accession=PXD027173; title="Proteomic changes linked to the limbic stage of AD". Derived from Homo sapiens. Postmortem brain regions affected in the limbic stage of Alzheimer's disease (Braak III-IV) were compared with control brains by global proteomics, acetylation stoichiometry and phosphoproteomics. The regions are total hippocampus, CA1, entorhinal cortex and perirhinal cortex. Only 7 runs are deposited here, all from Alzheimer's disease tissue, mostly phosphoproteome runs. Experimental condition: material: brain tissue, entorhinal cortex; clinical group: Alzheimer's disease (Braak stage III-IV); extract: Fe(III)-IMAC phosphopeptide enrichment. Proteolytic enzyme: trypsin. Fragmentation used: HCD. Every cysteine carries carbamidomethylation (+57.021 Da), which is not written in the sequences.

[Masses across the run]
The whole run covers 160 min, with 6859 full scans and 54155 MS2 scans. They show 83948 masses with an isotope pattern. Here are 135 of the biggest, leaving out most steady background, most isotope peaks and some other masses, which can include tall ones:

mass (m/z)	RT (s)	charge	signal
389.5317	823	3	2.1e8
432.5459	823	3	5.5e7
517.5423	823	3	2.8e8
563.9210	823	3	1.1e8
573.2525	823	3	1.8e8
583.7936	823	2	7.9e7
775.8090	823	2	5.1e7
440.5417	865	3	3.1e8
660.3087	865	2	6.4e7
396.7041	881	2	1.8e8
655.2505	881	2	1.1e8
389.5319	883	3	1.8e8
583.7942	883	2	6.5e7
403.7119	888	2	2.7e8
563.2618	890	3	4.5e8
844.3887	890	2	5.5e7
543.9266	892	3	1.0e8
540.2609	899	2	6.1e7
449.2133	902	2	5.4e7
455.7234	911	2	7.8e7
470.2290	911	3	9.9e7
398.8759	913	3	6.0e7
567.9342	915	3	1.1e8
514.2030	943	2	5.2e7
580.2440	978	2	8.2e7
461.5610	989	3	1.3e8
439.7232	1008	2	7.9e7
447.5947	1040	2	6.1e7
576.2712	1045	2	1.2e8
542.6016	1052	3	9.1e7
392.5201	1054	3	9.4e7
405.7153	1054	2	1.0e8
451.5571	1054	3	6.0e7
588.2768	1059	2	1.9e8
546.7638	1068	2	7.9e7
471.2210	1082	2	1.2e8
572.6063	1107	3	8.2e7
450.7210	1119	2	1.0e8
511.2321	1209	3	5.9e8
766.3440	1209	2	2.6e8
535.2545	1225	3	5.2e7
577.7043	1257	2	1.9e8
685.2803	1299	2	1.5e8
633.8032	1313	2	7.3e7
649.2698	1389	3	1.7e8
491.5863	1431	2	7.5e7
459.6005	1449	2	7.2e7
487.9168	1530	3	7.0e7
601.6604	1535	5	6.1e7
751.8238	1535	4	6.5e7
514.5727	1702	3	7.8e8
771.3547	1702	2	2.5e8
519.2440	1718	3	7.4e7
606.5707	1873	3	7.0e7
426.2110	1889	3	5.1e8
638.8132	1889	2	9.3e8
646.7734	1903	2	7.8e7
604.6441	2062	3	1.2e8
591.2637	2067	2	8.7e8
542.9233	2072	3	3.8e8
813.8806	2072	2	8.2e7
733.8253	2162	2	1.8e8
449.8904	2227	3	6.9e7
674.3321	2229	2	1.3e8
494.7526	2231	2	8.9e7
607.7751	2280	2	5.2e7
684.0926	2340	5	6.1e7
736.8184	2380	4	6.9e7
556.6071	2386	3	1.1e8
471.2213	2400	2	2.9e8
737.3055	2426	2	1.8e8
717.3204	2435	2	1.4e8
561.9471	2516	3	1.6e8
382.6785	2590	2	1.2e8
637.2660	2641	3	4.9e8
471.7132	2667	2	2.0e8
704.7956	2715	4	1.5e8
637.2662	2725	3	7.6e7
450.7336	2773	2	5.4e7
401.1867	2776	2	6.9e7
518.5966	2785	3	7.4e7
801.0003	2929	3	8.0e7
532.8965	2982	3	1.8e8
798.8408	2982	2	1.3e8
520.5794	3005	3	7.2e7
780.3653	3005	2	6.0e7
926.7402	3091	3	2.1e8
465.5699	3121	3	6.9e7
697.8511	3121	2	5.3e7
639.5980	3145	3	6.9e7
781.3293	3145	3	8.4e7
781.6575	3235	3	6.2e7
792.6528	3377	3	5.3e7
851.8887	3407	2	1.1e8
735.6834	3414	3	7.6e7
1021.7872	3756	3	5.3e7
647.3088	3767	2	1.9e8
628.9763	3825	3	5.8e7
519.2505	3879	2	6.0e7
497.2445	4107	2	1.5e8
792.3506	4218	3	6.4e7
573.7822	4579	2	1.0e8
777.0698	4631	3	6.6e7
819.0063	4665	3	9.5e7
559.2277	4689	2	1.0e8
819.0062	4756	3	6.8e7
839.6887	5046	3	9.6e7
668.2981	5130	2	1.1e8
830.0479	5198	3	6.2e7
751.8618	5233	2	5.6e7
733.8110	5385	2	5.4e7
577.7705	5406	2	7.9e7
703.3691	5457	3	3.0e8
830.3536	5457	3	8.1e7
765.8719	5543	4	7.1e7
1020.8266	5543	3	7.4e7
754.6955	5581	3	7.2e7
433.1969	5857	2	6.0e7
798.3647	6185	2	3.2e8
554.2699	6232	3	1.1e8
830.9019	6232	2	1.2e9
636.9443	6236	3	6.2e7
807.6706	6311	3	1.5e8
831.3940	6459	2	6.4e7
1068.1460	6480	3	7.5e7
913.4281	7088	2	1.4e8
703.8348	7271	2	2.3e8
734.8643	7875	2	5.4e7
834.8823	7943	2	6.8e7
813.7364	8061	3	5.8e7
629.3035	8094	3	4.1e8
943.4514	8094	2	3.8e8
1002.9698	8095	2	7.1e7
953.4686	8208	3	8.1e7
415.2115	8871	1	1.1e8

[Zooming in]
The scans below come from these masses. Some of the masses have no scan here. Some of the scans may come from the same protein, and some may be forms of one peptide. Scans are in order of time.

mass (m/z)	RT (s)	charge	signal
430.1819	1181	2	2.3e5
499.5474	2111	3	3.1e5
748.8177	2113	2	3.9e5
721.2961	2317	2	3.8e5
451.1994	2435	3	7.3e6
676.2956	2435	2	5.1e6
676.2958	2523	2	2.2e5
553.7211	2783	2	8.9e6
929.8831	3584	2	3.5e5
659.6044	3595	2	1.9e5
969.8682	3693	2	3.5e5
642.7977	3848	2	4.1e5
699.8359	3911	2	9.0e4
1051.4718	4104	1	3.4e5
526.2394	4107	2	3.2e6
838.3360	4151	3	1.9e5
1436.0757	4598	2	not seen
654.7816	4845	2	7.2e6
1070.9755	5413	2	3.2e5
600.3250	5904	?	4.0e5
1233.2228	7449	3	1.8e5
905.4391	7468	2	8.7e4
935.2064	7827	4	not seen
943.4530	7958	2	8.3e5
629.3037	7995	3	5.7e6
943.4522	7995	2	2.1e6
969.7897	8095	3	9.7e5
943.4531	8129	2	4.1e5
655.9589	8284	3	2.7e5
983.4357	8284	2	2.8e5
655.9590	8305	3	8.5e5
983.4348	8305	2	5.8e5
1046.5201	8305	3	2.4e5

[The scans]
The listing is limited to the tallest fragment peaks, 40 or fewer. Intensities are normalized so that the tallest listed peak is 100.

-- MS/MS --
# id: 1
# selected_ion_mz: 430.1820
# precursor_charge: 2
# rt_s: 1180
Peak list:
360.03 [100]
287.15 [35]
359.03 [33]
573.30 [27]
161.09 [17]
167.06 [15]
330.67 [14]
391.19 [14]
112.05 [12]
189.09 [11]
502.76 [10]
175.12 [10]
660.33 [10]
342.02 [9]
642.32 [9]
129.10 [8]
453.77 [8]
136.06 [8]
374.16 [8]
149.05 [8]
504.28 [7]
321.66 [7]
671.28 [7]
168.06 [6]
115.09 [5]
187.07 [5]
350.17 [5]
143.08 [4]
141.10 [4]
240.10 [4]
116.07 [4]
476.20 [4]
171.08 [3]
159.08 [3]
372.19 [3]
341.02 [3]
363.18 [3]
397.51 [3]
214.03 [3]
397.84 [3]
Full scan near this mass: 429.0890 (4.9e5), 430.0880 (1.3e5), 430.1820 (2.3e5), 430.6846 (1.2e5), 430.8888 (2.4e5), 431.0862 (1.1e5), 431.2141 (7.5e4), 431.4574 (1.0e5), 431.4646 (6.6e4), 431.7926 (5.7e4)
Rank 1: TSS(+79.97)LTDR
How sure: very high, 98%
Runners-up: none found
Fragment ions:
287.15  y5-H3PO4++
573.30  y5-H3PO4
161.09  a2
330.67  y6-H3PO4++
391.19  y3
189.09  b2
175.12  y1
660.33  y6-H3PO4
504.28  y4
671.28  y5
171.08  b2-H2O

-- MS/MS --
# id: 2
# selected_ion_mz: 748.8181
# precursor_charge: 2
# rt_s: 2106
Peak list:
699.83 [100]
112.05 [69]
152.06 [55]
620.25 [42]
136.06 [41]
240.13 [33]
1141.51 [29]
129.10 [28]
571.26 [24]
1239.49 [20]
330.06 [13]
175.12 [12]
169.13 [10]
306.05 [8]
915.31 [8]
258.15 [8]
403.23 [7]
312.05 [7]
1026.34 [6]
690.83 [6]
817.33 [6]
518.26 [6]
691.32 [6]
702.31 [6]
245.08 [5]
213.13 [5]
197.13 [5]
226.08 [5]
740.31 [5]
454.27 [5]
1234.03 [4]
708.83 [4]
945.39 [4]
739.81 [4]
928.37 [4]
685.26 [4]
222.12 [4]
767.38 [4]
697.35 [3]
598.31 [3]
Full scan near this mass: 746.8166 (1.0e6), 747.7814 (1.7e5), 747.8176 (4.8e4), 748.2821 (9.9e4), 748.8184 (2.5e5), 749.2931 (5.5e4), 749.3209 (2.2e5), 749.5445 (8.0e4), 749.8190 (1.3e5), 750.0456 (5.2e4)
Rank 1: KEPVQDDS(+79.97)DLDR
How sure: very high, 99%
Runners-up: none found
Fragment ions:
699.83  p-H3PO4++
620.25  y10++
240.13  b2-H2O
1141.51  y10-H3PO4
571.26  y10-H3PO4++
1239.49  y10
175.12  y1
169.13  internal PV-CO
915.31  y7
258.15  b2
403.23  y3
1026.34  y8-NH3
817.33  y7-H3PO4
518.26  y4
702.31  y6-H3PO4
197.13  internal PV
740.31  p-NH3++
454.27  b4
945.39  y8-H3PO4
739.81  p-H2O++
685.26  y5
697.35  b6

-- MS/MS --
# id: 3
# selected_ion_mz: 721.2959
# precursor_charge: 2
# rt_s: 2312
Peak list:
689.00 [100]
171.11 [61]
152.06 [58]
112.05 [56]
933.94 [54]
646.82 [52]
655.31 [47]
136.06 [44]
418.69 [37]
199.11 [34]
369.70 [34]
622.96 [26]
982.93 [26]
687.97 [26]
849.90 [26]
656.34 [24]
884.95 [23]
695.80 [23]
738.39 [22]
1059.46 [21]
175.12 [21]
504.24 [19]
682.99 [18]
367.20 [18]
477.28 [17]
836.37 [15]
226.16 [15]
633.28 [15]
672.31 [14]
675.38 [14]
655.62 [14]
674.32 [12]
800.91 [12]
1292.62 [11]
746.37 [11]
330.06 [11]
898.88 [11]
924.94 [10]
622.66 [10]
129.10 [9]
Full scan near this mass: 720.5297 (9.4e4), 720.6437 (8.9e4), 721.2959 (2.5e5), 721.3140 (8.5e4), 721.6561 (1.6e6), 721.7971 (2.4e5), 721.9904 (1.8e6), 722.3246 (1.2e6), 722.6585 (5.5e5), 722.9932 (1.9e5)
Rank 1: VGQDS(+79.97)ELENQDK
How sure: high, 90%
Runners-up: none found
Fragment ions:
1059.46  y9-H3PO4
504.24  y4
633.28  y5
672.31  p-H3PO4++
746.37  y6
129.10  a2

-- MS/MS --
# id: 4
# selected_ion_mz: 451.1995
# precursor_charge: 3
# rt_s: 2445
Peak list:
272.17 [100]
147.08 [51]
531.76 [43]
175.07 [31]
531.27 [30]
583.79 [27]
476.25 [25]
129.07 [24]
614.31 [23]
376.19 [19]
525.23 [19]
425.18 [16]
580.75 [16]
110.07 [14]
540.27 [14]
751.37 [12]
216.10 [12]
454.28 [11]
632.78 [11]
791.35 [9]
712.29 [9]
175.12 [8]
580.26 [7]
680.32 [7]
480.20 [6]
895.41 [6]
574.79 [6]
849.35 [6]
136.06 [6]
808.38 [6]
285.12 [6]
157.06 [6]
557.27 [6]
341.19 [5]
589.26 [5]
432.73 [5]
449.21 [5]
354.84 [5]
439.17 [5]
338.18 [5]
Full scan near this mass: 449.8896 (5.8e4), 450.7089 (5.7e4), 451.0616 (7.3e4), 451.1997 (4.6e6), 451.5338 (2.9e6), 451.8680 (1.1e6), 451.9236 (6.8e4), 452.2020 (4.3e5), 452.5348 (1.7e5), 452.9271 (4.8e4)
Rank 1: SSQSLHCLS(+79.97)PR
How sure: very high, 99%
Runners-up: none found
Fragment ions:
272.17  y2
147.08  a2
175.07  b2
583.79  y10-H3PO4++
476.25  y8-H3PO4++
614.31  y5-H3PO4
376.19  y6-H3PO4++
525.23  y8++
425.18  y6++
580.75  y9-NH3++
110.07  imm. H
540.27  y9-H3PO4++
751.37  y6-H3PO4
216.10  internal SQ
454.28  y4-H3PO4
632.78  y10++
712.29  y5
175.12  y1
580.26  y9-H2O++
895.41  b8-H2O
849.35  y6
285.12  b3-H2O
157.06  b2-H2O
341.19  y3-H3PO4
589.26  y9++
432.73  y7-H3PO4++
439.17  y3
338.18  internal SLH

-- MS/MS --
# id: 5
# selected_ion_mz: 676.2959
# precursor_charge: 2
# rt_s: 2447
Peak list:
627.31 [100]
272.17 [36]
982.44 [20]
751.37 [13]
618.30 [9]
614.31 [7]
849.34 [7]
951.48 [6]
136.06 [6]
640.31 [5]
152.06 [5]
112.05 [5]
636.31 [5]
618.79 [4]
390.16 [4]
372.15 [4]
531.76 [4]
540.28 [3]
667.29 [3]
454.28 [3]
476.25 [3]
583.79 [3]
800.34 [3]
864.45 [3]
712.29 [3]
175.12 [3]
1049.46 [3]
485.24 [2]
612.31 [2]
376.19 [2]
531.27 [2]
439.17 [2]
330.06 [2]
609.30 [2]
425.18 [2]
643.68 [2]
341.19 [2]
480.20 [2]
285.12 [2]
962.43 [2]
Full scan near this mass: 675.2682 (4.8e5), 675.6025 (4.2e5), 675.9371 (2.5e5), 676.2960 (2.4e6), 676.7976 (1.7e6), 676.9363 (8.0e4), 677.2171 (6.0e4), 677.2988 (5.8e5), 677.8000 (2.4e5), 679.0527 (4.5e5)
The same neutral mass as scan 4, at another charge and at about the same time. The peaks in common include that scan's y1, y2, y3, y5, y6 and y6++.
Rank 1: SSQSLHCLS(+79.97)PR
How sure: very high, 99%
Runners-up: none found
Fragment ions:
627.31  p-H3PO4++
272.17  y2
982.44  b9-H3PO4
751.37  y6-H3PO4
614.31  y5-H3PO4
849.34  y6
951.48  y8-H3PO4
640.31  b6
390.16  b4
372.15  b4-H2O
540.28  y9-H3PO4++
667.29  p-H2O++
454.28  y4-H3PO4
476.25  y8-H3PO4++
583.79  y10-H3PO4++
800.34  b7
864.45  y7-H3PO4
712.29  y5
175.12  y1
1049.46  y8
485.24  b5-H2O
612.31  a6
376.19  y6-H3PO4++
439.17  y3
425.18  y6++
341.19  y3-H3PO4
285.12  b3-H2O
962.43  y7

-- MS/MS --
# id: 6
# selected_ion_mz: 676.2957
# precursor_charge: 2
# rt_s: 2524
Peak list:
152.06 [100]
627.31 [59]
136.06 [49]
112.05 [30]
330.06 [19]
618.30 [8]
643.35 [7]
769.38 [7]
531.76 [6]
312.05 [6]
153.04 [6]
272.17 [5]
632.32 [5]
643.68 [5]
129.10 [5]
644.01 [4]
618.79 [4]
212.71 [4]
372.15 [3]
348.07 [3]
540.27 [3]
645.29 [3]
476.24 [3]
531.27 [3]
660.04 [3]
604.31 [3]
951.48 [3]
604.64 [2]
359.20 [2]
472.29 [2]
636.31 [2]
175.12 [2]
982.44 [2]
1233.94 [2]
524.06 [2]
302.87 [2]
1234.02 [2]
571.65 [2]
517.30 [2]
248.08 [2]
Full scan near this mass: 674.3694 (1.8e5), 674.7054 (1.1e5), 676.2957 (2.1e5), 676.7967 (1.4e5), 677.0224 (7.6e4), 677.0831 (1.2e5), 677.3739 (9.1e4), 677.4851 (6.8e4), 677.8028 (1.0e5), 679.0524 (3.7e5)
Rank 1: SSQS(+79.97)LHCLSPR
How sure: very high, 99%
Runners-up: none found
Fragment ions:
627.31  p-H3PO4++
769.38  y6
272.17  y2
632.32  y5
372.15  b4-H3PO4
540.27  y9-H3PO4++
476.24  y8-H3PO4++
951.48  y8-H3PO4
359.20  y3
472.29  y4
175.12  y1
982.44  b9-H3PO4

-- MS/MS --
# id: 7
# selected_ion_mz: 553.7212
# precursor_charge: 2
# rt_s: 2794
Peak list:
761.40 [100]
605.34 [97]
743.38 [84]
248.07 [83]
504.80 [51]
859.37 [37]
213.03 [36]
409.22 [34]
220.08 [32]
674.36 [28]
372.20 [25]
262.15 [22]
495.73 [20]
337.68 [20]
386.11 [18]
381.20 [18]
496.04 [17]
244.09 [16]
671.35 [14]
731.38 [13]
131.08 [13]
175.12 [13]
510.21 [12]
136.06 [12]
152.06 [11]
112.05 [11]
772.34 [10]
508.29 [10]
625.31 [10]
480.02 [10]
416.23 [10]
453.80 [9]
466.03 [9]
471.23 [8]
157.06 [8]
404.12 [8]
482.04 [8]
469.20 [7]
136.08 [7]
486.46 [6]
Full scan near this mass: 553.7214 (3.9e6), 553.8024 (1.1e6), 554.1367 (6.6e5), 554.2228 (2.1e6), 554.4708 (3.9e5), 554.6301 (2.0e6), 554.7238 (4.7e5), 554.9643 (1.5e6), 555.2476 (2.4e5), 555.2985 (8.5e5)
Rank 1: SCSS(+79.97)PVFSR
How sure: very high, 99%
Runners-up: none found
Fragment ions:
761.40  y7-H3PO4
605.34  y5
248.07  b2
859.37  y7
409.22  y3
220.08  a2
674.36  y6-H3PO4
262.15  y2
337.68  y6-H3PO4++
381.20  y7-H3PO4++
175.12  y1
510.21  y8++
772.34  y6
508.29  y4
404.12  b4-H3PO4

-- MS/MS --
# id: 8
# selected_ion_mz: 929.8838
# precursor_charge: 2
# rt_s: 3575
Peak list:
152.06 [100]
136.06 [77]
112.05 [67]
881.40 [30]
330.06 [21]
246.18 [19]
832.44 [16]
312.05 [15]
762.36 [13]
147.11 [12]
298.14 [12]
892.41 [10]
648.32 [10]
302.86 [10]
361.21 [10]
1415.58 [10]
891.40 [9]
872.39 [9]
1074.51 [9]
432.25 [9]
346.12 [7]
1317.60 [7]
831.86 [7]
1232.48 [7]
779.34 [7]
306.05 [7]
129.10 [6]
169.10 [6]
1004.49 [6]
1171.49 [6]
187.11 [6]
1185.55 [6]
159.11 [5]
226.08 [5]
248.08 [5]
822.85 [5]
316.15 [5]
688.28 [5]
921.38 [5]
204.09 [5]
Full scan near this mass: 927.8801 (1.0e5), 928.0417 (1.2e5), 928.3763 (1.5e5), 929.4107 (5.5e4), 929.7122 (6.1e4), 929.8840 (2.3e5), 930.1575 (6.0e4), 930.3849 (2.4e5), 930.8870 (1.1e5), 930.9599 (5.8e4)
Rank 1: VSEEDQS(+79.97)LENSEADVK
How sure: very high, 99%
Runners-up: none found
Fragment ions:
246.18  y2
762.36  y7
147.11  y1
298.14  b3-H2O
892.41  y8 isotope
648.32  y6
361.21  y3
891.40  y8
432.25  y4
346.12  internal SEE
129.10  y1-H2O
169.10  b2-H2O
1004.49  y9
1171.49  y10
187.11  b2
159.11  a2
316.15  b3
688.28  b6

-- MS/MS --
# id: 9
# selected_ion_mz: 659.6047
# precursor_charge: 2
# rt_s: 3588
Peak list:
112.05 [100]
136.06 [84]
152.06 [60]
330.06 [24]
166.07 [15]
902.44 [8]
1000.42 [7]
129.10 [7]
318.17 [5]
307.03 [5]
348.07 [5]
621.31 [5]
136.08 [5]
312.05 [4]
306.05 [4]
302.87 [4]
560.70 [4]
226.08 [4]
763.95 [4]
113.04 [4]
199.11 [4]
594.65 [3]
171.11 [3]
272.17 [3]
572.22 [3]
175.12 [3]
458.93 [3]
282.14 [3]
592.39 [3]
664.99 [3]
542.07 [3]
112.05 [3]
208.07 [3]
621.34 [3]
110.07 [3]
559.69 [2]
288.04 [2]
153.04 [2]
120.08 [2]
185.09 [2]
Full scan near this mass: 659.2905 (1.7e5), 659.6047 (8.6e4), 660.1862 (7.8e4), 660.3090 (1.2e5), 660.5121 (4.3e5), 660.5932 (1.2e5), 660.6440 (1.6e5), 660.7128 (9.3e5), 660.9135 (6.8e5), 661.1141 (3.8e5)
Rank 1: no peptide assigned

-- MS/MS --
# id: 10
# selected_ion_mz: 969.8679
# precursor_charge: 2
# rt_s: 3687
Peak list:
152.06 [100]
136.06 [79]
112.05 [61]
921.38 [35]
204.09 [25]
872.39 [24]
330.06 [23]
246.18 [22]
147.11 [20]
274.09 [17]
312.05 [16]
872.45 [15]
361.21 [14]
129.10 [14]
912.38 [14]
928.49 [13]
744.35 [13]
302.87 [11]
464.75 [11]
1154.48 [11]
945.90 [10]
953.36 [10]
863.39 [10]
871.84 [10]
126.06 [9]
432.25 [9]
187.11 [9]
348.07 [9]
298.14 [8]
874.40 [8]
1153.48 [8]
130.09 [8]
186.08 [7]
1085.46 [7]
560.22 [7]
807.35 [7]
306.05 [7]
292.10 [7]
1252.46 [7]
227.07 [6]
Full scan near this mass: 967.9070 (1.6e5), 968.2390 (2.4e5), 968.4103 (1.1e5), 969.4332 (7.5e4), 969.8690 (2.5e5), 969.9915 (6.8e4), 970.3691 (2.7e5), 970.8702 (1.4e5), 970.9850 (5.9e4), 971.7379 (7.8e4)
Relative to scan 8, this peptide measures about 79.97 Da heavier. Shared peaks include scan 8's b2, y1, y2, y3 and y4.
Rank 1: VSEEDQS(+79.97)LENS(+79.97)EADVK
How sure: very high, 99%
Runners-up: none found
Fragment ions:
246.18  y2
147.11  y1
361.21  y3
129.10  y1-H2O
744.35  y7-H3PO4
1154.48  y10-H3PO4 isotope
953.36  y8-H2O
432.25  y4
187.11  b2
298.14  b3-H2O
1153.48  y10-H3PO4
130.09  y1-NH3
560.22  b5

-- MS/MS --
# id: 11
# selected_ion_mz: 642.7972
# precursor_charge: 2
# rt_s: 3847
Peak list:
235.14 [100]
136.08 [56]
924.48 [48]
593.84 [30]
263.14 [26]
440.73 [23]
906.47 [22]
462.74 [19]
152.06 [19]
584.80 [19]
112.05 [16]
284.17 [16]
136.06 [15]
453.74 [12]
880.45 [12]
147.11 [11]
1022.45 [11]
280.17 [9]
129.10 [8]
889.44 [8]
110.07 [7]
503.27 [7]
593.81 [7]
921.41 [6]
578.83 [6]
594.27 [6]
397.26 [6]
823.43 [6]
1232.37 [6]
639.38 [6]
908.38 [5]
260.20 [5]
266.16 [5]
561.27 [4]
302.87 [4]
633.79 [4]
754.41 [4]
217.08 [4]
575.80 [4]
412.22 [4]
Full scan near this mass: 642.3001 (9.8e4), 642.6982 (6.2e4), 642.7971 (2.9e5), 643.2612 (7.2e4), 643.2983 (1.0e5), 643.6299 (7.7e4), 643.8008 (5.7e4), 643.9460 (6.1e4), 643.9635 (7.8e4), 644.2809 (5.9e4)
Rank 1: YVTS(+79.97)DELLHK
How sure: very high, 99%
Runners-up: none found
Fragment ions:
235.14  a2
136.08  imm. Y
924.48  y8-H3PO4
263.14  b2
462.74  y8-H3PO4++
284.17  y2
147.11  y1
1022.45  y8
129.10  y1-H2O
110.07  imm. H
593.81  p-H3PO4++
921.41  y7
397.26  y3
823.43  y7-H3PO4
639.38  y5
266.16  y2-H2O
561.27  y9++
633.79  p-H2O++
754.41  y6
412.22  y7-H3PO4++

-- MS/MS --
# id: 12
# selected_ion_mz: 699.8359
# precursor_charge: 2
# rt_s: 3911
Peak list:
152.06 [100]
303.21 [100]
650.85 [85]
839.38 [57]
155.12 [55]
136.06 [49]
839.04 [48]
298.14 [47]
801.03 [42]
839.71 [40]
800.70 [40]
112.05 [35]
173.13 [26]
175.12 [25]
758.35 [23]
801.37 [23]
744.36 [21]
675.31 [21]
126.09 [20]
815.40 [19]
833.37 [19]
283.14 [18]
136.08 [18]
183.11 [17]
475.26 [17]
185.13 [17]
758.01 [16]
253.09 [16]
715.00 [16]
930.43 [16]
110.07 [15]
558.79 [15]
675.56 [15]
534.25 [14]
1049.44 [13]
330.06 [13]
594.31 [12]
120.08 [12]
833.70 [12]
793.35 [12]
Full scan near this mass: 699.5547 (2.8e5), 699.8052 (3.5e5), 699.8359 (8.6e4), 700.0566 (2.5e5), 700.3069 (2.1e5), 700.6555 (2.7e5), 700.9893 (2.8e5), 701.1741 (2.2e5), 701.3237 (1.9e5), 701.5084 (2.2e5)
Rank 1: LAADES(+79.97)TGSIAKR
How sure: low, 45%
Runners-up: LAADEST(+79.97)GSIAKR - very low, 10%; LAADESTGS(+79.97)IAKR - very low, 10%
The doubt is over which residue is modified.
Fragment ions (best match):
303.21  y2
650.85  p-H3PO4++
175.12  y1
185.13  b2
558.79  y11-H3PO4++
594.31  y12-H3PO4++

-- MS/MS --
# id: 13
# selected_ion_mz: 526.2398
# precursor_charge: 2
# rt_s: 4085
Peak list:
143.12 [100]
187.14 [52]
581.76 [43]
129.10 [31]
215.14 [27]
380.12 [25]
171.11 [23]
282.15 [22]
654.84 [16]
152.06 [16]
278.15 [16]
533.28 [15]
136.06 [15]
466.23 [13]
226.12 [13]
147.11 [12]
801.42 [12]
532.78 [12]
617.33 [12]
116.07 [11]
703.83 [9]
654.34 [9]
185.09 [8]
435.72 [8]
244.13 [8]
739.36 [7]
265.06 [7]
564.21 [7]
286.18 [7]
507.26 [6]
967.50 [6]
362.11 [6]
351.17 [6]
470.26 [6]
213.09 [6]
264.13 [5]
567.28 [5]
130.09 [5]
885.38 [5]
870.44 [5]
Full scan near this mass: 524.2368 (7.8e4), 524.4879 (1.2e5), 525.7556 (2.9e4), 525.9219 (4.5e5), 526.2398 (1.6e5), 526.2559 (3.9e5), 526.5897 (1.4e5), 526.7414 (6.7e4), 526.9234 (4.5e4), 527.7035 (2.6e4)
Rank 1: TLATTPSPS(+79.97)P
How sure: very high, 99%
Runners-up: none found
Fragment ions:
187.14  a2
215.14  b2
380.12  y3
282.15  y3-H3PO4
466.23  y5-H3PO4
116.07  y1
185.09  y2-H3PO4
739.36  y8-H3PO4
265.06  y2-H2O
564.21  y5
286.18  b3
362.11  y3-H2O
470.26  b5-H2O
567.28  y6-H3PO4

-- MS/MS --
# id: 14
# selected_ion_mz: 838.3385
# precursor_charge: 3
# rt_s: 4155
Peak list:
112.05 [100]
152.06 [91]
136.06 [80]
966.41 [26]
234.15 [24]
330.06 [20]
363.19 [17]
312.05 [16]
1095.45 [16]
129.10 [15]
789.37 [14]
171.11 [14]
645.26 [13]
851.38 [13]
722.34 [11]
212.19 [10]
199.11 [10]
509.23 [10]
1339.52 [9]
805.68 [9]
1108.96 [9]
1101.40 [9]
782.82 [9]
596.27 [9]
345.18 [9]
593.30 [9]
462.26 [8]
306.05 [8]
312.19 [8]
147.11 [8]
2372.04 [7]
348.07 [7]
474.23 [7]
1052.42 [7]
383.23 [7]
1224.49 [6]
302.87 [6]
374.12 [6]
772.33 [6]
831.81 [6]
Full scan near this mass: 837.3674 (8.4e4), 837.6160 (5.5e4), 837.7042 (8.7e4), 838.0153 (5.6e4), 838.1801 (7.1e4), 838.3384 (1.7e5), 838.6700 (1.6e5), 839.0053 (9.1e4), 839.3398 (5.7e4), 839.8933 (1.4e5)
Rank 1: TPLATHQS(+79.97)EEDEEDEEMVESK
How sure: moderate, 80%
Runners-up: TPLAT(+79.97)HQSEEDEEDEEMVESK - very low, 15%
The doubt is over which residue is modified.
Fragment ions (best match):
966.41  y8
234.15  y2
363.19  y3
1095.45  y9
129.10  y1-H2O
171.11  a2
645.26  b11++
851.38  y7
722.34  y6
199.11  b2
1339.52  y11
805.68  p-H3PO4+++
1108.96  y19-H3PO4++
1101.40  y18++
782.82  b14-H3PO4++
596.27  b11-H3PO4++
345.18  y3-H2O
593.30  y5
462.26  y4
312.19  b3
147.11  y1
474.23  b9-H3PO4++
1052.42  y18-H3PO4++
383.23  b4
1224.49  y10
374.12  internal EED
831.81  b14++

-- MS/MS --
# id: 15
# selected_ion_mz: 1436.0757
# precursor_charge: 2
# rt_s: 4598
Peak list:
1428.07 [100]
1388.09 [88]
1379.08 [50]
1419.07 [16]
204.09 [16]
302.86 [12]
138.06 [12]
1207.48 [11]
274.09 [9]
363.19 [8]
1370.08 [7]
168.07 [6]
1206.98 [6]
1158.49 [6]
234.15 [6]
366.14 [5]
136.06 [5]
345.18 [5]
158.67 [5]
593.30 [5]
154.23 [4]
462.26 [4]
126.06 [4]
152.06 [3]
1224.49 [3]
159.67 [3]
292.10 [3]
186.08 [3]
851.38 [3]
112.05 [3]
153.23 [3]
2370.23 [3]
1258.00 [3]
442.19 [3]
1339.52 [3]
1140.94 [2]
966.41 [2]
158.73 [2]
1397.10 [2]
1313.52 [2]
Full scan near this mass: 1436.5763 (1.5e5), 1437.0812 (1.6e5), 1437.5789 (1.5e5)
Rank 1: ETQTPLATHQS(+79.97)EEDEEDEEMVESK
How sure: low, 40%
Runners-up: ETQT(+79.97)PLATHQSEEDEEDEEMVESK - very low, 30%; ETQTPLAT(+79.97)HQSEEDEEDEEMVESK - very low, 10%; ET(+79.97)QTPLATHQSEEDEEDEEMVESK - very low, 5%
The doubt is over which residue is modified.
Fragment ions (best match):
1207.48  y10-NH3
363.19  y3
234.15  y2
345.18  y3-H2O
593.30  y5
462.26  y4
1224.49  y10
851.38  y7
442.19  b4-H2O
1339.52  y11
966.41  y8

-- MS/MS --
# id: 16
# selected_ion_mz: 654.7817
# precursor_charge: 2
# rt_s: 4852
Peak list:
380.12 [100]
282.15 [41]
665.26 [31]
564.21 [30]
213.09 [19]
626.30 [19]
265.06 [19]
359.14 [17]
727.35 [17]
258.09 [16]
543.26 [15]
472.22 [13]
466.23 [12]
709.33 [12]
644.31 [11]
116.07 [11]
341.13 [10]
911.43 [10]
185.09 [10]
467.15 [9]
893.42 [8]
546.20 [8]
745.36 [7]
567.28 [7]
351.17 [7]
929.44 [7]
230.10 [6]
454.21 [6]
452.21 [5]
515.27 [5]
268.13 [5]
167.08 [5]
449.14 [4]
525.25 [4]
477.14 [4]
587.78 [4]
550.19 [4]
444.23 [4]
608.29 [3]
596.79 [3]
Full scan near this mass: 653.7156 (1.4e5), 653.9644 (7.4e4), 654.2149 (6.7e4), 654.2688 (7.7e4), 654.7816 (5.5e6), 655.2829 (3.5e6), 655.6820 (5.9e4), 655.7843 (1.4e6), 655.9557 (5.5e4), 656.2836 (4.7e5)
Against scan 13, the neutral mass is about 257.08 Da heavier. Shared peaks include scan 13's y1, y3 and y5. Moved by the same mass: that scan's b2 to 472.22 (b4 here), b3 to 543.26 (b5 here).
Rank 1: PCTLATTPSPS(+79.97)P
How sure: very high, 99%
Runners-up: none found
Fragment ions:
380.12  y3
282.15  y3-H3PO4
665.26  y6
564.21  y5
626.30  b6-H2O
265.06  y2-H2O
359.14  b3
727.35  b7-H2O
258.09  b2
543.26  b5
472.22  b4
466.23  y5-H3PO4
644.31  b6
116.07  y1
341.13  b3-H2O
911.43  b9-H2O
185.09  y2-H3PO4
467.15  y4
546.20  y5-H2O
745.36  b7
567.28  y6-H3PO4
929.44  b9
230.10  a2
454.21  b4-H2O
515.27  a5
449.14  y4-H2O
525.25  b5-H2O
444.23  a4

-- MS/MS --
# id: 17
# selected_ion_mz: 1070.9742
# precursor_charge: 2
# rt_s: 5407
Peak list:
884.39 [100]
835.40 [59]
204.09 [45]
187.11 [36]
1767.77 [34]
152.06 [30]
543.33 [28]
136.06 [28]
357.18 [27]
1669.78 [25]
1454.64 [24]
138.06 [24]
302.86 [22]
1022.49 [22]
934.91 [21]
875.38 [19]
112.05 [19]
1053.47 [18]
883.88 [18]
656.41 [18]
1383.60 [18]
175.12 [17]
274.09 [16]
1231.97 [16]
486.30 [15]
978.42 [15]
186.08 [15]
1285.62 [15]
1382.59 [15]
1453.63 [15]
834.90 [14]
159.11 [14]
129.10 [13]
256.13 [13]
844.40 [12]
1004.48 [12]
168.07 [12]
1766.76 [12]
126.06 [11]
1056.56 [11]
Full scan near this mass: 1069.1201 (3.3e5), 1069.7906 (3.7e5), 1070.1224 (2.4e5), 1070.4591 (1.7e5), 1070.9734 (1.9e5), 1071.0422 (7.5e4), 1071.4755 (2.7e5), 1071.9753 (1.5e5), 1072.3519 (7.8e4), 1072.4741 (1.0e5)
Rank 1: SVSTPSEAGSQDS(+79.97)GDLGPLTR
How sure: moderate, 75%
Runners-up: SVSTPSEAGS(+79.97)QDSGDLGPLTR - very low, 15%
The doubt is over which residue is modified.
Fragment ions (best match):
187.11  b2
543.33  y5
357.18  b4-H2O
1454.64  y14 isotope
875.38  y17-NH3++
883.88  y17++
656.41  y6
1383.60  y13 isotope
175.12  y1
486.30  y4
978.42  y9-NH3
1382.59  y13
1453.63  y14
834.90  y17-H3PO4++
159.11  a2
256.13  b3-H2O
1766.76  y17

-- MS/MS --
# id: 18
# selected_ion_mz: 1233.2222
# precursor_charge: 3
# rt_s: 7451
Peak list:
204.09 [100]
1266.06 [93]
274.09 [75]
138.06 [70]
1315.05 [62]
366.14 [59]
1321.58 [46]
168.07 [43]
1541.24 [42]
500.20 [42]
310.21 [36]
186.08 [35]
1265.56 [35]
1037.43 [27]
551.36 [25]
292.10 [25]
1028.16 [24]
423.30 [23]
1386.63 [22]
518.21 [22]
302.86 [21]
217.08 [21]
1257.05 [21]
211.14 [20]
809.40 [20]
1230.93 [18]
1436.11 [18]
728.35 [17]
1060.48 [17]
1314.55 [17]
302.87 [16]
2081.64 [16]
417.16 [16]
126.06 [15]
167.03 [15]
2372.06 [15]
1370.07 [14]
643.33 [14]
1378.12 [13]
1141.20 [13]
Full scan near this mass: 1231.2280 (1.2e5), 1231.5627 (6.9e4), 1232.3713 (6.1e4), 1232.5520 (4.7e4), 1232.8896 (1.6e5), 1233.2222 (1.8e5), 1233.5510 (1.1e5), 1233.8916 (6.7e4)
Rank 1: EATDTPIVIQPASATETTQLTADS(+79.97)HPSYHTDGFN at M+2
How sure: very low, 25%
Runners-up: EATDTPIVIQPASATETTQLT(+79.97)ADSHPSYHTDGFN at M+2 - very low, 10%; EATDTPIVIQPAS(+79.97)ATETTQLTADSHPSYHTDGFN at M+2 - very low, 10%
The doubt is over which residue is modified.
Fragment ions (best match):
1266.06  y24-H3PO4++ isotope
1315.05  y24++ isotope
500.20  b5-H2O
310.21  internal PIV
1265.56  y24-H3PO4++
1037.43  y9
551.36  internal PIVIQ
423.30  internal PIVI
518.21  b5
809.40  b8-H2O
728.35  b7
1314.55  y24++
417.16  b4
1370.07  y25-NH3++

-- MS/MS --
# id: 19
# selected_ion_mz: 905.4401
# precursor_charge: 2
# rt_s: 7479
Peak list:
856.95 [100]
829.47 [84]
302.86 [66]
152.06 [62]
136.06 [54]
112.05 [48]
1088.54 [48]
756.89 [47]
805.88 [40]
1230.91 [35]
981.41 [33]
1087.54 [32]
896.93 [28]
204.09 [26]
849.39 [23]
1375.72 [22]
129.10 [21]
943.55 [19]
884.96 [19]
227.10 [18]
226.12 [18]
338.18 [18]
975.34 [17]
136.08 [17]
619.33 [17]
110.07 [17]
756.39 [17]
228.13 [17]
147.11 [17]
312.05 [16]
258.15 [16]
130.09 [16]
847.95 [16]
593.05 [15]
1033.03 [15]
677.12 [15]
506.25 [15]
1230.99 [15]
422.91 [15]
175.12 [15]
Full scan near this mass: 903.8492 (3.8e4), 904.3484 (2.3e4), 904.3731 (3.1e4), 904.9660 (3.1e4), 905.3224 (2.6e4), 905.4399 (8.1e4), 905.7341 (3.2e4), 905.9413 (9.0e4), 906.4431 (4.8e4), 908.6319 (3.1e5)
Rank 1: LSHS(+79.97)DTFIPLLTEEK
How sure: moderate, 75%
Runners-up: LSHSDT(+79.97)FIPLLTEEK - very low, 15%
The doubt is over which residue is modified.
Fragment ions (best match):
829.47  y7
981.41  b8
896.93  p-NH3++
129.10  y1-H2O
338.18  b3
619.33  y5
110.07  imm. H
756.39  y13-H3PO4++
147.11  y1
258.15  y2-H2O
130.09  y1-NH3
506.25  y4

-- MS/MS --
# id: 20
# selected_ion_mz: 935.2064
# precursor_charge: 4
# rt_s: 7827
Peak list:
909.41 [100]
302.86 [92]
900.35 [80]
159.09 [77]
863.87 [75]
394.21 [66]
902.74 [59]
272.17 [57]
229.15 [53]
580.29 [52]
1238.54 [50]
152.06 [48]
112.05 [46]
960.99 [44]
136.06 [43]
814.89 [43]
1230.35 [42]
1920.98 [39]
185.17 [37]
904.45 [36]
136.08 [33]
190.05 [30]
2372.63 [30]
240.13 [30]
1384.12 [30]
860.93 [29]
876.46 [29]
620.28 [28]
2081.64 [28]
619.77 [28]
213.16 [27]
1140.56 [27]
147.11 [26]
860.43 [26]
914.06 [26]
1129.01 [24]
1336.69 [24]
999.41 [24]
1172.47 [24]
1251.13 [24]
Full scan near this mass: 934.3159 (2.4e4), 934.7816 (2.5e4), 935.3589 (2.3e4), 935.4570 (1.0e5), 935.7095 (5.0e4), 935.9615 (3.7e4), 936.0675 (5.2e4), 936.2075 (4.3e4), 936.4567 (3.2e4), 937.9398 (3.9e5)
Rank 1: LHVAPTGEAPTYVNTQQIPPQAWPAAVSSAESS(+79.97)PR
How sure: very low, 35%
Runners-up: LHVAPTGEAPTYVNTQQIPPQAWPAAVSSAES(+79.97)SPR - very low, 10%; LHVAPTGEAPTYVNTQQIPPQAWPAAVSS(+79.97)AESSPR - very low, 5%; LHVAPTGEAPTYVNTQQIPPQAWPAAVS(+79.97)SAESSPR - very low, 5%
The doubt is over which residue is modified.
Fragment ions (best match):
909.41  y17++
900.35  y8
159.09  imm. W
394.21  b8-H2O++
272.17  y2
580.29  internal PPQAW
1238.54  y12
960.99  b18++
1920.98  b18
904.45  b17++
136.08  imm. Y
240.13  internal PAA
860.93  y17-H3PO4++ isotope
876.46  b9
620.28  y12++ isotope
619.77  y12++
1140.56  y12-H3PO4
860.43  y17-H3PO4++
1336.69  b13
999.41  y9

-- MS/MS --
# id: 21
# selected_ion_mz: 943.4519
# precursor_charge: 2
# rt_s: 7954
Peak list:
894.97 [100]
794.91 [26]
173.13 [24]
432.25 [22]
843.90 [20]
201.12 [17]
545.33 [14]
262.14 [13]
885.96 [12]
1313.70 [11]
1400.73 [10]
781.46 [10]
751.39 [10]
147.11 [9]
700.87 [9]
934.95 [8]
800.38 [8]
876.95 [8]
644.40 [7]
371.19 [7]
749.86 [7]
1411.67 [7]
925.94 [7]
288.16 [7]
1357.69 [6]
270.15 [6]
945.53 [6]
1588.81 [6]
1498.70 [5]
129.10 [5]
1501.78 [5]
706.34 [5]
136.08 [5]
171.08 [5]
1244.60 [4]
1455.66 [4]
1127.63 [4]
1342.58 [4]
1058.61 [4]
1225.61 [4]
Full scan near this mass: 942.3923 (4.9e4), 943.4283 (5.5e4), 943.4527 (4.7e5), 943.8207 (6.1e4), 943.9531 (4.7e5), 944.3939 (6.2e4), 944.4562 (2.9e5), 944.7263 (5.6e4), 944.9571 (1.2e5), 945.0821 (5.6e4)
Rank 1: SLSTSGES(+79.97)LYHVLGLDK
How sure: low, 60%
Runners-up: SLST(+79.97)SGESLYHVLGLDK - very low, 15%; SLSTS(+79.97)GESLYHVLGLDK - very low, 10%; SLSTSGESLY(+79.97)HVLGLDK - very low, 10%
The doubt is over which residue is modified.
Fragment ions (best match):
173.13  a2
432.25  y4
201.12  b2
545.33  y5
262.14  y2
781.46  y7
147.11  y1
934.95  p-NH3++
644.40  y6
371.19  b4-H2O
288.16  b3
270.15  b3-H2O
129.10  y1-H2O
136.08  imm. Y

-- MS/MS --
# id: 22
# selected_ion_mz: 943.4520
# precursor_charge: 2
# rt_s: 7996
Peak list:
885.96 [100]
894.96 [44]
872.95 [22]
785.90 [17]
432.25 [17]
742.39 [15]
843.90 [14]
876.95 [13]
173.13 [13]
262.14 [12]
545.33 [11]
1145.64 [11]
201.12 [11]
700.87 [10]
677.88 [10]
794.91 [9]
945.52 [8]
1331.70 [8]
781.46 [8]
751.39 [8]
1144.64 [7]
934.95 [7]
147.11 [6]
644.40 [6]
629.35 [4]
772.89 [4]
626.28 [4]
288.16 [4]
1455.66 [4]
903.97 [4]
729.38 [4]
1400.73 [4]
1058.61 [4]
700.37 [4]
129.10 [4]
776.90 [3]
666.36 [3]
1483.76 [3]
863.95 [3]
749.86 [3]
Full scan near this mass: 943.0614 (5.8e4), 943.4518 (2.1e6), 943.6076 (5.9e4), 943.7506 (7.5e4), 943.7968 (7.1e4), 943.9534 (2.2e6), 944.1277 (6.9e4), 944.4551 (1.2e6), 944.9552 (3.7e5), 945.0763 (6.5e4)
Rank 1: SLSTS(+79.97)GESLYHVLGLDK
How sure: high, 90%
Runners-up: SLSTSGES(+79.97)LYHVLGLDK - very low, 5%
The doubt is over which residue is modified.
Fragment ions (best match):
432.25  y4
173.13  a2
262.14  y2
545.33  y5
201.12  b2
781.46  y7
1144.64  y10
147.11  y1
644.40  y6
288.16  b3
700.37  y13-H3PO4++
129.10  y1-H2O

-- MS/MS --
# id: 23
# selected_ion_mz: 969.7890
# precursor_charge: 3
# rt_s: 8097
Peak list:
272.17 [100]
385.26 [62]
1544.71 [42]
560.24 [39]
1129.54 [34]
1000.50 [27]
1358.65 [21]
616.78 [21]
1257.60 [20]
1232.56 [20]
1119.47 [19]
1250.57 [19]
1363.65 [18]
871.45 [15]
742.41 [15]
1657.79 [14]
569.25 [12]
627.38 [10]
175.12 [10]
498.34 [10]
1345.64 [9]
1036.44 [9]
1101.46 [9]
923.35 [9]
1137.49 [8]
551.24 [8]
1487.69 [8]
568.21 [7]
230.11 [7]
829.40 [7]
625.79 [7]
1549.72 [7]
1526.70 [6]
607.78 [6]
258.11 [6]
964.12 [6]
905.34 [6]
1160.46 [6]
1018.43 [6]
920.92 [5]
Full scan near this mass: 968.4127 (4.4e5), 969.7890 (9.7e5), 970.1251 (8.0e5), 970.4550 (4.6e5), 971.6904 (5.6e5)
Rank 1: ETRT(+79.97)PEELTILGETQEEEDEILPR
How sure: moderate, 65%
Runners-up: ET(+79.97)RTPEELTILGETQEEEDEILPR - very low, 35%
The doubt is over which residue is modified.
Fragment ions (best match):
272.17  y2
385.26  y3
1544.71  y13
560.24  b9-H2O++
1129.54  y9
1000.50  y8
1358.65  y11
616.78  b10-H2O++
1257.60  y10
1232.56  b10-H2O
1119.47  b9-H2O
1250.57  b10
1363.65  b11
871.45  y7
742.41  y6
1657.79  y14
569.25  b9++
627.38  y5
175.12  y1
498.34  y4
1345.64  b11-H2O
1036.44  b8
923.35  b7
1137.49  b9
1487.69  y12
568.21  b4
230.11  internal TQ
829.40  y14++
625.79  b10++
1549.72  b13
1526.70  y13-H2O
258.11  internal QE
964.12  p-NH3+++
905.34  b7-H2O
1018.43  b8-H2O

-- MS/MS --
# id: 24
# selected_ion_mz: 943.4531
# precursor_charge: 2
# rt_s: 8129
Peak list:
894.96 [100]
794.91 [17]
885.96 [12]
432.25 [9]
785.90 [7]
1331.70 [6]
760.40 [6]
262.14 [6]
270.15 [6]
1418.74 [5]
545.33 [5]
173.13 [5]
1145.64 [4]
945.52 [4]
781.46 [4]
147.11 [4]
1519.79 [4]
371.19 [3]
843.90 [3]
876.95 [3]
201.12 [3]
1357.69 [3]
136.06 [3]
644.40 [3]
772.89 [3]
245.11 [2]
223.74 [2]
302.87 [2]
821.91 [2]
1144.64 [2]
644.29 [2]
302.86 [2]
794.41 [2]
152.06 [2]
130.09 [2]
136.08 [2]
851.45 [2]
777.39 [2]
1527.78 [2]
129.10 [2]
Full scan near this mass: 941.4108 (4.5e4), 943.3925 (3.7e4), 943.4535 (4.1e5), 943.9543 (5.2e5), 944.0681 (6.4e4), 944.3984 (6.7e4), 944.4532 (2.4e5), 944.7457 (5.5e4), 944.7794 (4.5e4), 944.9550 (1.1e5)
The same precursor as scan 22, but 2 min later. A modification may sit on another residue here, which would move the fragments between the two sites. Recurring here: scan 22's b2, y1, y2, y4, y5, y6, y7 and y10.
Rank 1: SLS(+79.97)TSGESLYHVLGLDK
How sure: moderate, 70%
Runners-up: SLST(+79.97)SGESLYHVLGLDK - very low, 15%; SLSTS(+79.97)GESLYHVLGLDK - very low, 10%
The doubt is over which residue is modified.
Fragment ions (best match):
432.25  y4
262.14  y2
270.15  b3-H3PO4
545.33  y5
173.13  a2
781.46  y7
147.11  y1
371.19  b4-H3PO4
201.12  b2
644.40  y6
245.11  y2-NH3
1144.64  y10
644.29  b7-H3PO4
794.41  y15-H3PO4++
130.09  y1-NH3
136.08  imm. Y
129.10  y1-H2O

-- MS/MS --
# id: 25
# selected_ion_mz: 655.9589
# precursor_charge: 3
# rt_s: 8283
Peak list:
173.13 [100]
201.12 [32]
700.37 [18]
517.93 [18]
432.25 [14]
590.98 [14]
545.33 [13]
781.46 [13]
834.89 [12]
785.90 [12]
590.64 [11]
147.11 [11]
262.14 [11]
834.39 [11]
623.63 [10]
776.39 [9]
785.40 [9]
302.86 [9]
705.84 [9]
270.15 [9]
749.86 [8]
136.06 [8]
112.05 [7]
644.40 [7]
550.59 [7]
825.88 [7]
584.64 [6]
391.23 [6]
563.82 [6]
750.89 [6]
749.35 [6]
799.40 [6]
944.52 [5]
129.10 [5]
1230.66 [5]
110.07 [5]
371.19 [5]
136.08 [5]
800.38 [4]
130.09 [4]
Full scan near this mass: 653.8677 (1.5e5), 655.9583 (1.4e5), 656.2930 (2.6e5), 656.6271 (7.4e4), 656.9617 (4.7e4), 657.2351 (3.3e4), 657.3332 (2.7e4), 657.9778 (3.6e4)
Relative to scan 22, this peptide measures about 79.97 Da heavier. Shared peaks include that scan's b2, y1, y2, y4, y5, y6 and y7.
Rank 1: SLS(+79.97)TSGES(+79.97)LYHVLGLDK
How sure: high, 95%
Runners-up: none found
Fragment ions:
173.13  a2
201.12  b2
700.37  y13-H3PO4++
432.25  y4
545.33  y5
781.46  y7
834.89  y15-H3PO4++ isotope
147.11  y1
262.14  y2
834.39  y15-H3PO4++
705.84  y12++
270.15  b3-H3PO4
749.86  y13++ isotope
644.40  y6
391.23  y7++
563.82  y10-H3PO4++
750.89  y14-H3PO4++
749.35  y13++
944.52  y8
129.10  y1-H2O
110.07  imm. H
371.19  b4-H3PO4
136.08  imm. Y
130.09  y1-NH3

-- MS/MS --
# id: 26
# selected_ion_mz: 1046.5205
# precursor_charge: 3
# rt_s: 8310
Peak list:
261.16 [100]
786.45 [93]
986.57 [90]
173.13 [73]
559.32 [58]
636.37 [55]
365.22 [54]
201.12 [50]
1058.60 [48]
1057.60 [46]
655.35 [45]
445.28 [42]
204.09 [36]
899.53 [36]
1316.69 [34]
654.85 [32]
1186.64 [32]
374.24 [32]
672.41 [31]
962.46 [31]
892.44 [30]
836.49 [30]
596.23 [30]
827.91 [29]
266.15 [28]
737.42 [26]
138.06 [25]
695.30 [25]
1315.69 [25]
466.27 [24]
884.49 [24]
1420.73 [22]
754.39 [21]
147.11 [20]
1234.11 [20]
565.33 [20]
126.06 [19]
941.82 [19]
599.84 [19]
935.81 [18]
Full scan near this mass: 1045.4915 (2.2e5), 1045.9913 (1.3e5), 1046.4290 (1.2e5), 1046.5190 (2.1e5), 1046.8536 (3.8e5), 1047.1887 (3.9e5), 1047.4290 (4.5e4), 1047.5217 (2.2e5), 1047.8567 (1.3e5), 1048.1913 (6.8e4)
Rank 1: TVPPAVTGITFLSGGQS(+79.97)EEEASINLNAINK
How sure: low, 40%
Runners-up: TVPPAVTGITFLS(+79.97)GGQSEEEASINLNAINK - low, 40%; TVPPAVTGIT(+79.97)FLSGGQSEEEASINLNAINK - very low, 15%
The doubt is over which residue is modified.
Fragment ions (best match):
261.16  y2
786.45  y7
986.57  y9
173.13  a2
559.32  y5
365.22  internal VPPA
201.12  b2
1058.60  y10 isotope
1057.60  y10
445.28  y4
899.53  y8
1316.69  y12 isotope
1186.64  y11
374.24  y3
672.41  y6
836.49  b9
266.15  internal PPA
1315.69  y12
466.27  b5
147.11  y1
565.33  b6

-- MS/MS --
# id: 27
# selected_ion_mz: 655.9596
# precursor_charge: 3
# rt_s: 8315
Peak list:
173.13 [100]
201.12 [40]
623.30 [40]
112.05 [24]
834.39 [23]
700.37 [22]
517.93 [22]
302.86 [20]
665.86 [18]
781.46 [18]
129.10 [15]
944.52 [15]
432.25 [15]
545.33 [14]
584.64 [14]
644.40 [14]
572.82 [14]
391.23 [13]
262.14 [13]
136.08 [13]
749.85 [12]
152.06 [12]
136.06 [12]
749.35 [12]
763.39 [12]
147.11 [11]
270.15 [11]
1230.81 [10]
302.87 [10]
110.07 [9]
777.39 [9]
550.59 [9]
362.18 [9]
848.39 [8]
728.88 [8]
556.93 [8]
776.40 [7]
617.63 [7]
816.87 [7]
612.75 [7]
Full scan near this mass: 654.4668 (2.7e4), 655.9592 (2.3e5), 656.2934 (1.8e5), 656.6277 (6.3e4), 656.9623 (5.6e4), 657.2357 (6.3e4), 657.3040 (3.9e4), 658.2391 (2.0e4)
Same precursor as scan 25. A modification may sit on another residue here, which would move the fragments between the two sites. Recurring here: that scan's y2, y4, y5, y6, y7, y7++, y8 and y13++.
Rank 1: SLS(+79.97)TS(+79.97)GESLYHVLGLDK
How sure: high, 85%
Runners-up: SLST(+79.97)S(+79.97)GESLYHVLGLDK - very low, 15%
The doubt is over which residue is modified.
Fragment ions (best match):
173.13  a2
201.12  b2
623.30  p-H3PO4+++
834.39  y15-H3PO4++
700.37  y13-H3PO4++
665.86  y12++
781.46  y7
129.10  y1-H2O
944.52  y8
432.25  y4
545.33  y5
644.40  y6
572.82  y10++
391.23  y7++
262.14  y2
136.08  imm. Y
749.85  y13++ isotope
749.35  y13++
147.11  y1
270.15  b3-H3PO4
110.07  imm. H
612.75  b11-H3PO4++

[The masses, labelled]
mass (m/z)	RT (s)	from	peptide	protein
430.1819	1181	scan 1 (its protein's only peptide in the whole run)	TSS(+79.97)LTDR	ACSBG1 (rests on one peptide)
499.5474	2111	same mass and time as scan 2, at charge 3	KEPVQDDS(+79.97)DLDR	DYNC1I1
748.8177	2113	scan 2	KEPVQDDS(+79.97)DLDR	DYNC1I1
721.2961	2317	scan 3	VGQDS(+79.97)ELENQDK	DYNC1I1
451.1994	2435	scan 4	SSQSLHCLS(+79.97)PR	CPNE6
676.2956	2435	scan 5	SSQSLHCLS(+79.97)PR	CPNE6
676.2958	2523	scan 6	SSQS(+79.97)LHCLSPR	CPNE6
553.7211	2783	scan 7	SCSS(+79.97)PVFSR	CPNE6
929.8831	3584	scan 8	VSEEDQS(+79.97)LENSEADVK	ABCA2
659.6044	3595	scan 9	unknown	-
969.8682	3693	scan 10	VSEEDQS(+79.97)LENS(+79.97)EADVK	ABCA2
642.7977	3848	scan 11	YVTS(+79.97)DELLHK	PRICKLE2
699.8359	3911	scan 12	LAADES(+79.97)TGSIAKR (only a guess)	ALDOA, if the peptide is right
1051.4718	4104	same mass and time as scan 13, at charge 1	TLATTPSPS(+79.97)P	CPNE6
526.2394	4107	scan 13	TLATTPSPS(+79.97)P	CPNE6
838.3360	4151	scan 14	TPLATHQS(+79.97)EEDEEDEEMVESK (site uncertain)	DYNC1I1
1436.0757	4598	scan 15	ETQTPLATHQS(+79.97)EEDEEDEEMVESK (site uncertain)	DYNC1I1
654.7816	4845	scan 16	PCTLATTPSPS(+79.97)P	CPNE6
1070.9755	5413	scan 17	SVSTPSEAGSQDS(+79.97)GDLGPLTR (site uncertain)	DYNC1I1
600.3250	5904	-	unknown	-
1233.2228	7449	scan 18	EATDTPIVIQPASATETTQLTADS(+79.97)HPSYHTDGFN at M+2 (only a guess)	DNAJC5, if the peptide is right
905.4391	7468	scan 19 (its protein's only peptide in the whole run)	LSHS(+79.97)DTFIPLLTEEK (site uncertain)	KCNF1 (rests on one peptide)
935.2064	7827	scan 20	LHVAPTGEAPTYVNTQQIPPQAWPAAVSSAESS(+79.97)PR (only a guess)	SHC3, if the peptide is right
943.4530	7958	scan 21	SLSTSGES(+79.97)LYHVLGLDK (site uncertain)	DNAJC5
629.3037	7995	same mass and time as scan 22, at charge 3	SLSTS(+79.97)GESLYHVLGLDK (site uncertain)	DNAJC5
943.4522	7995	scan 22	SLSTS(+79.97)GESLYHVLGLDK (site uncertain)	DNAJC5
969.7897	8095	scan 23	ETRT(+79.97)PEELTILGETQEEEDEILPR (site uncertain)	CLCN6
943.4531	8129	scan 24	SLS(+79.97)TSGESLYHVLGLDK (site uncertain)	DNAJC5
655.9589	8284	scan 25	SLS(+79.97)TSGES(+79.97)LYHVLGLDK	DNAJC5
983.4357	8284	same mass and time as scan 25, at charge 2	SLS(+79.97)TSGES(+79.97)LYHVLGLDK	DNAJC5
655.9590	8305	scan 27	SLS(+79.97)TS(+79.97)GESLYHVLGLDK (site uncertain)	DNAJC5
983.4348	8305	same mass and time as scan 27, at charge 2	SLS(+79.97)TS(+79.97)GESLYHVLGLDK (site uncertain)	DNAJC5
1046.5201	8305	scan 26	TVPPAVTGITFLSGGQS(+79.97)EEEASINLNAINK (site uncertain)	ALDOA

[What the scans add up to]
- Scans 2, 3, 14, 15 and 17: 5 peptides of Cytoplasmic dynein 1 intermediate chain 1 (DYNC1I1, O14576). These scans cover residues 43-54, 102-122 and 169-204 of its 645 residues.
- Scans 4, 5, 6, 7, 13 and 16: 4 peptides of Copine-6 (CPNE6, O95741). These scans cover residues 65-73, 322-332 and 546-557 of its 557 residues.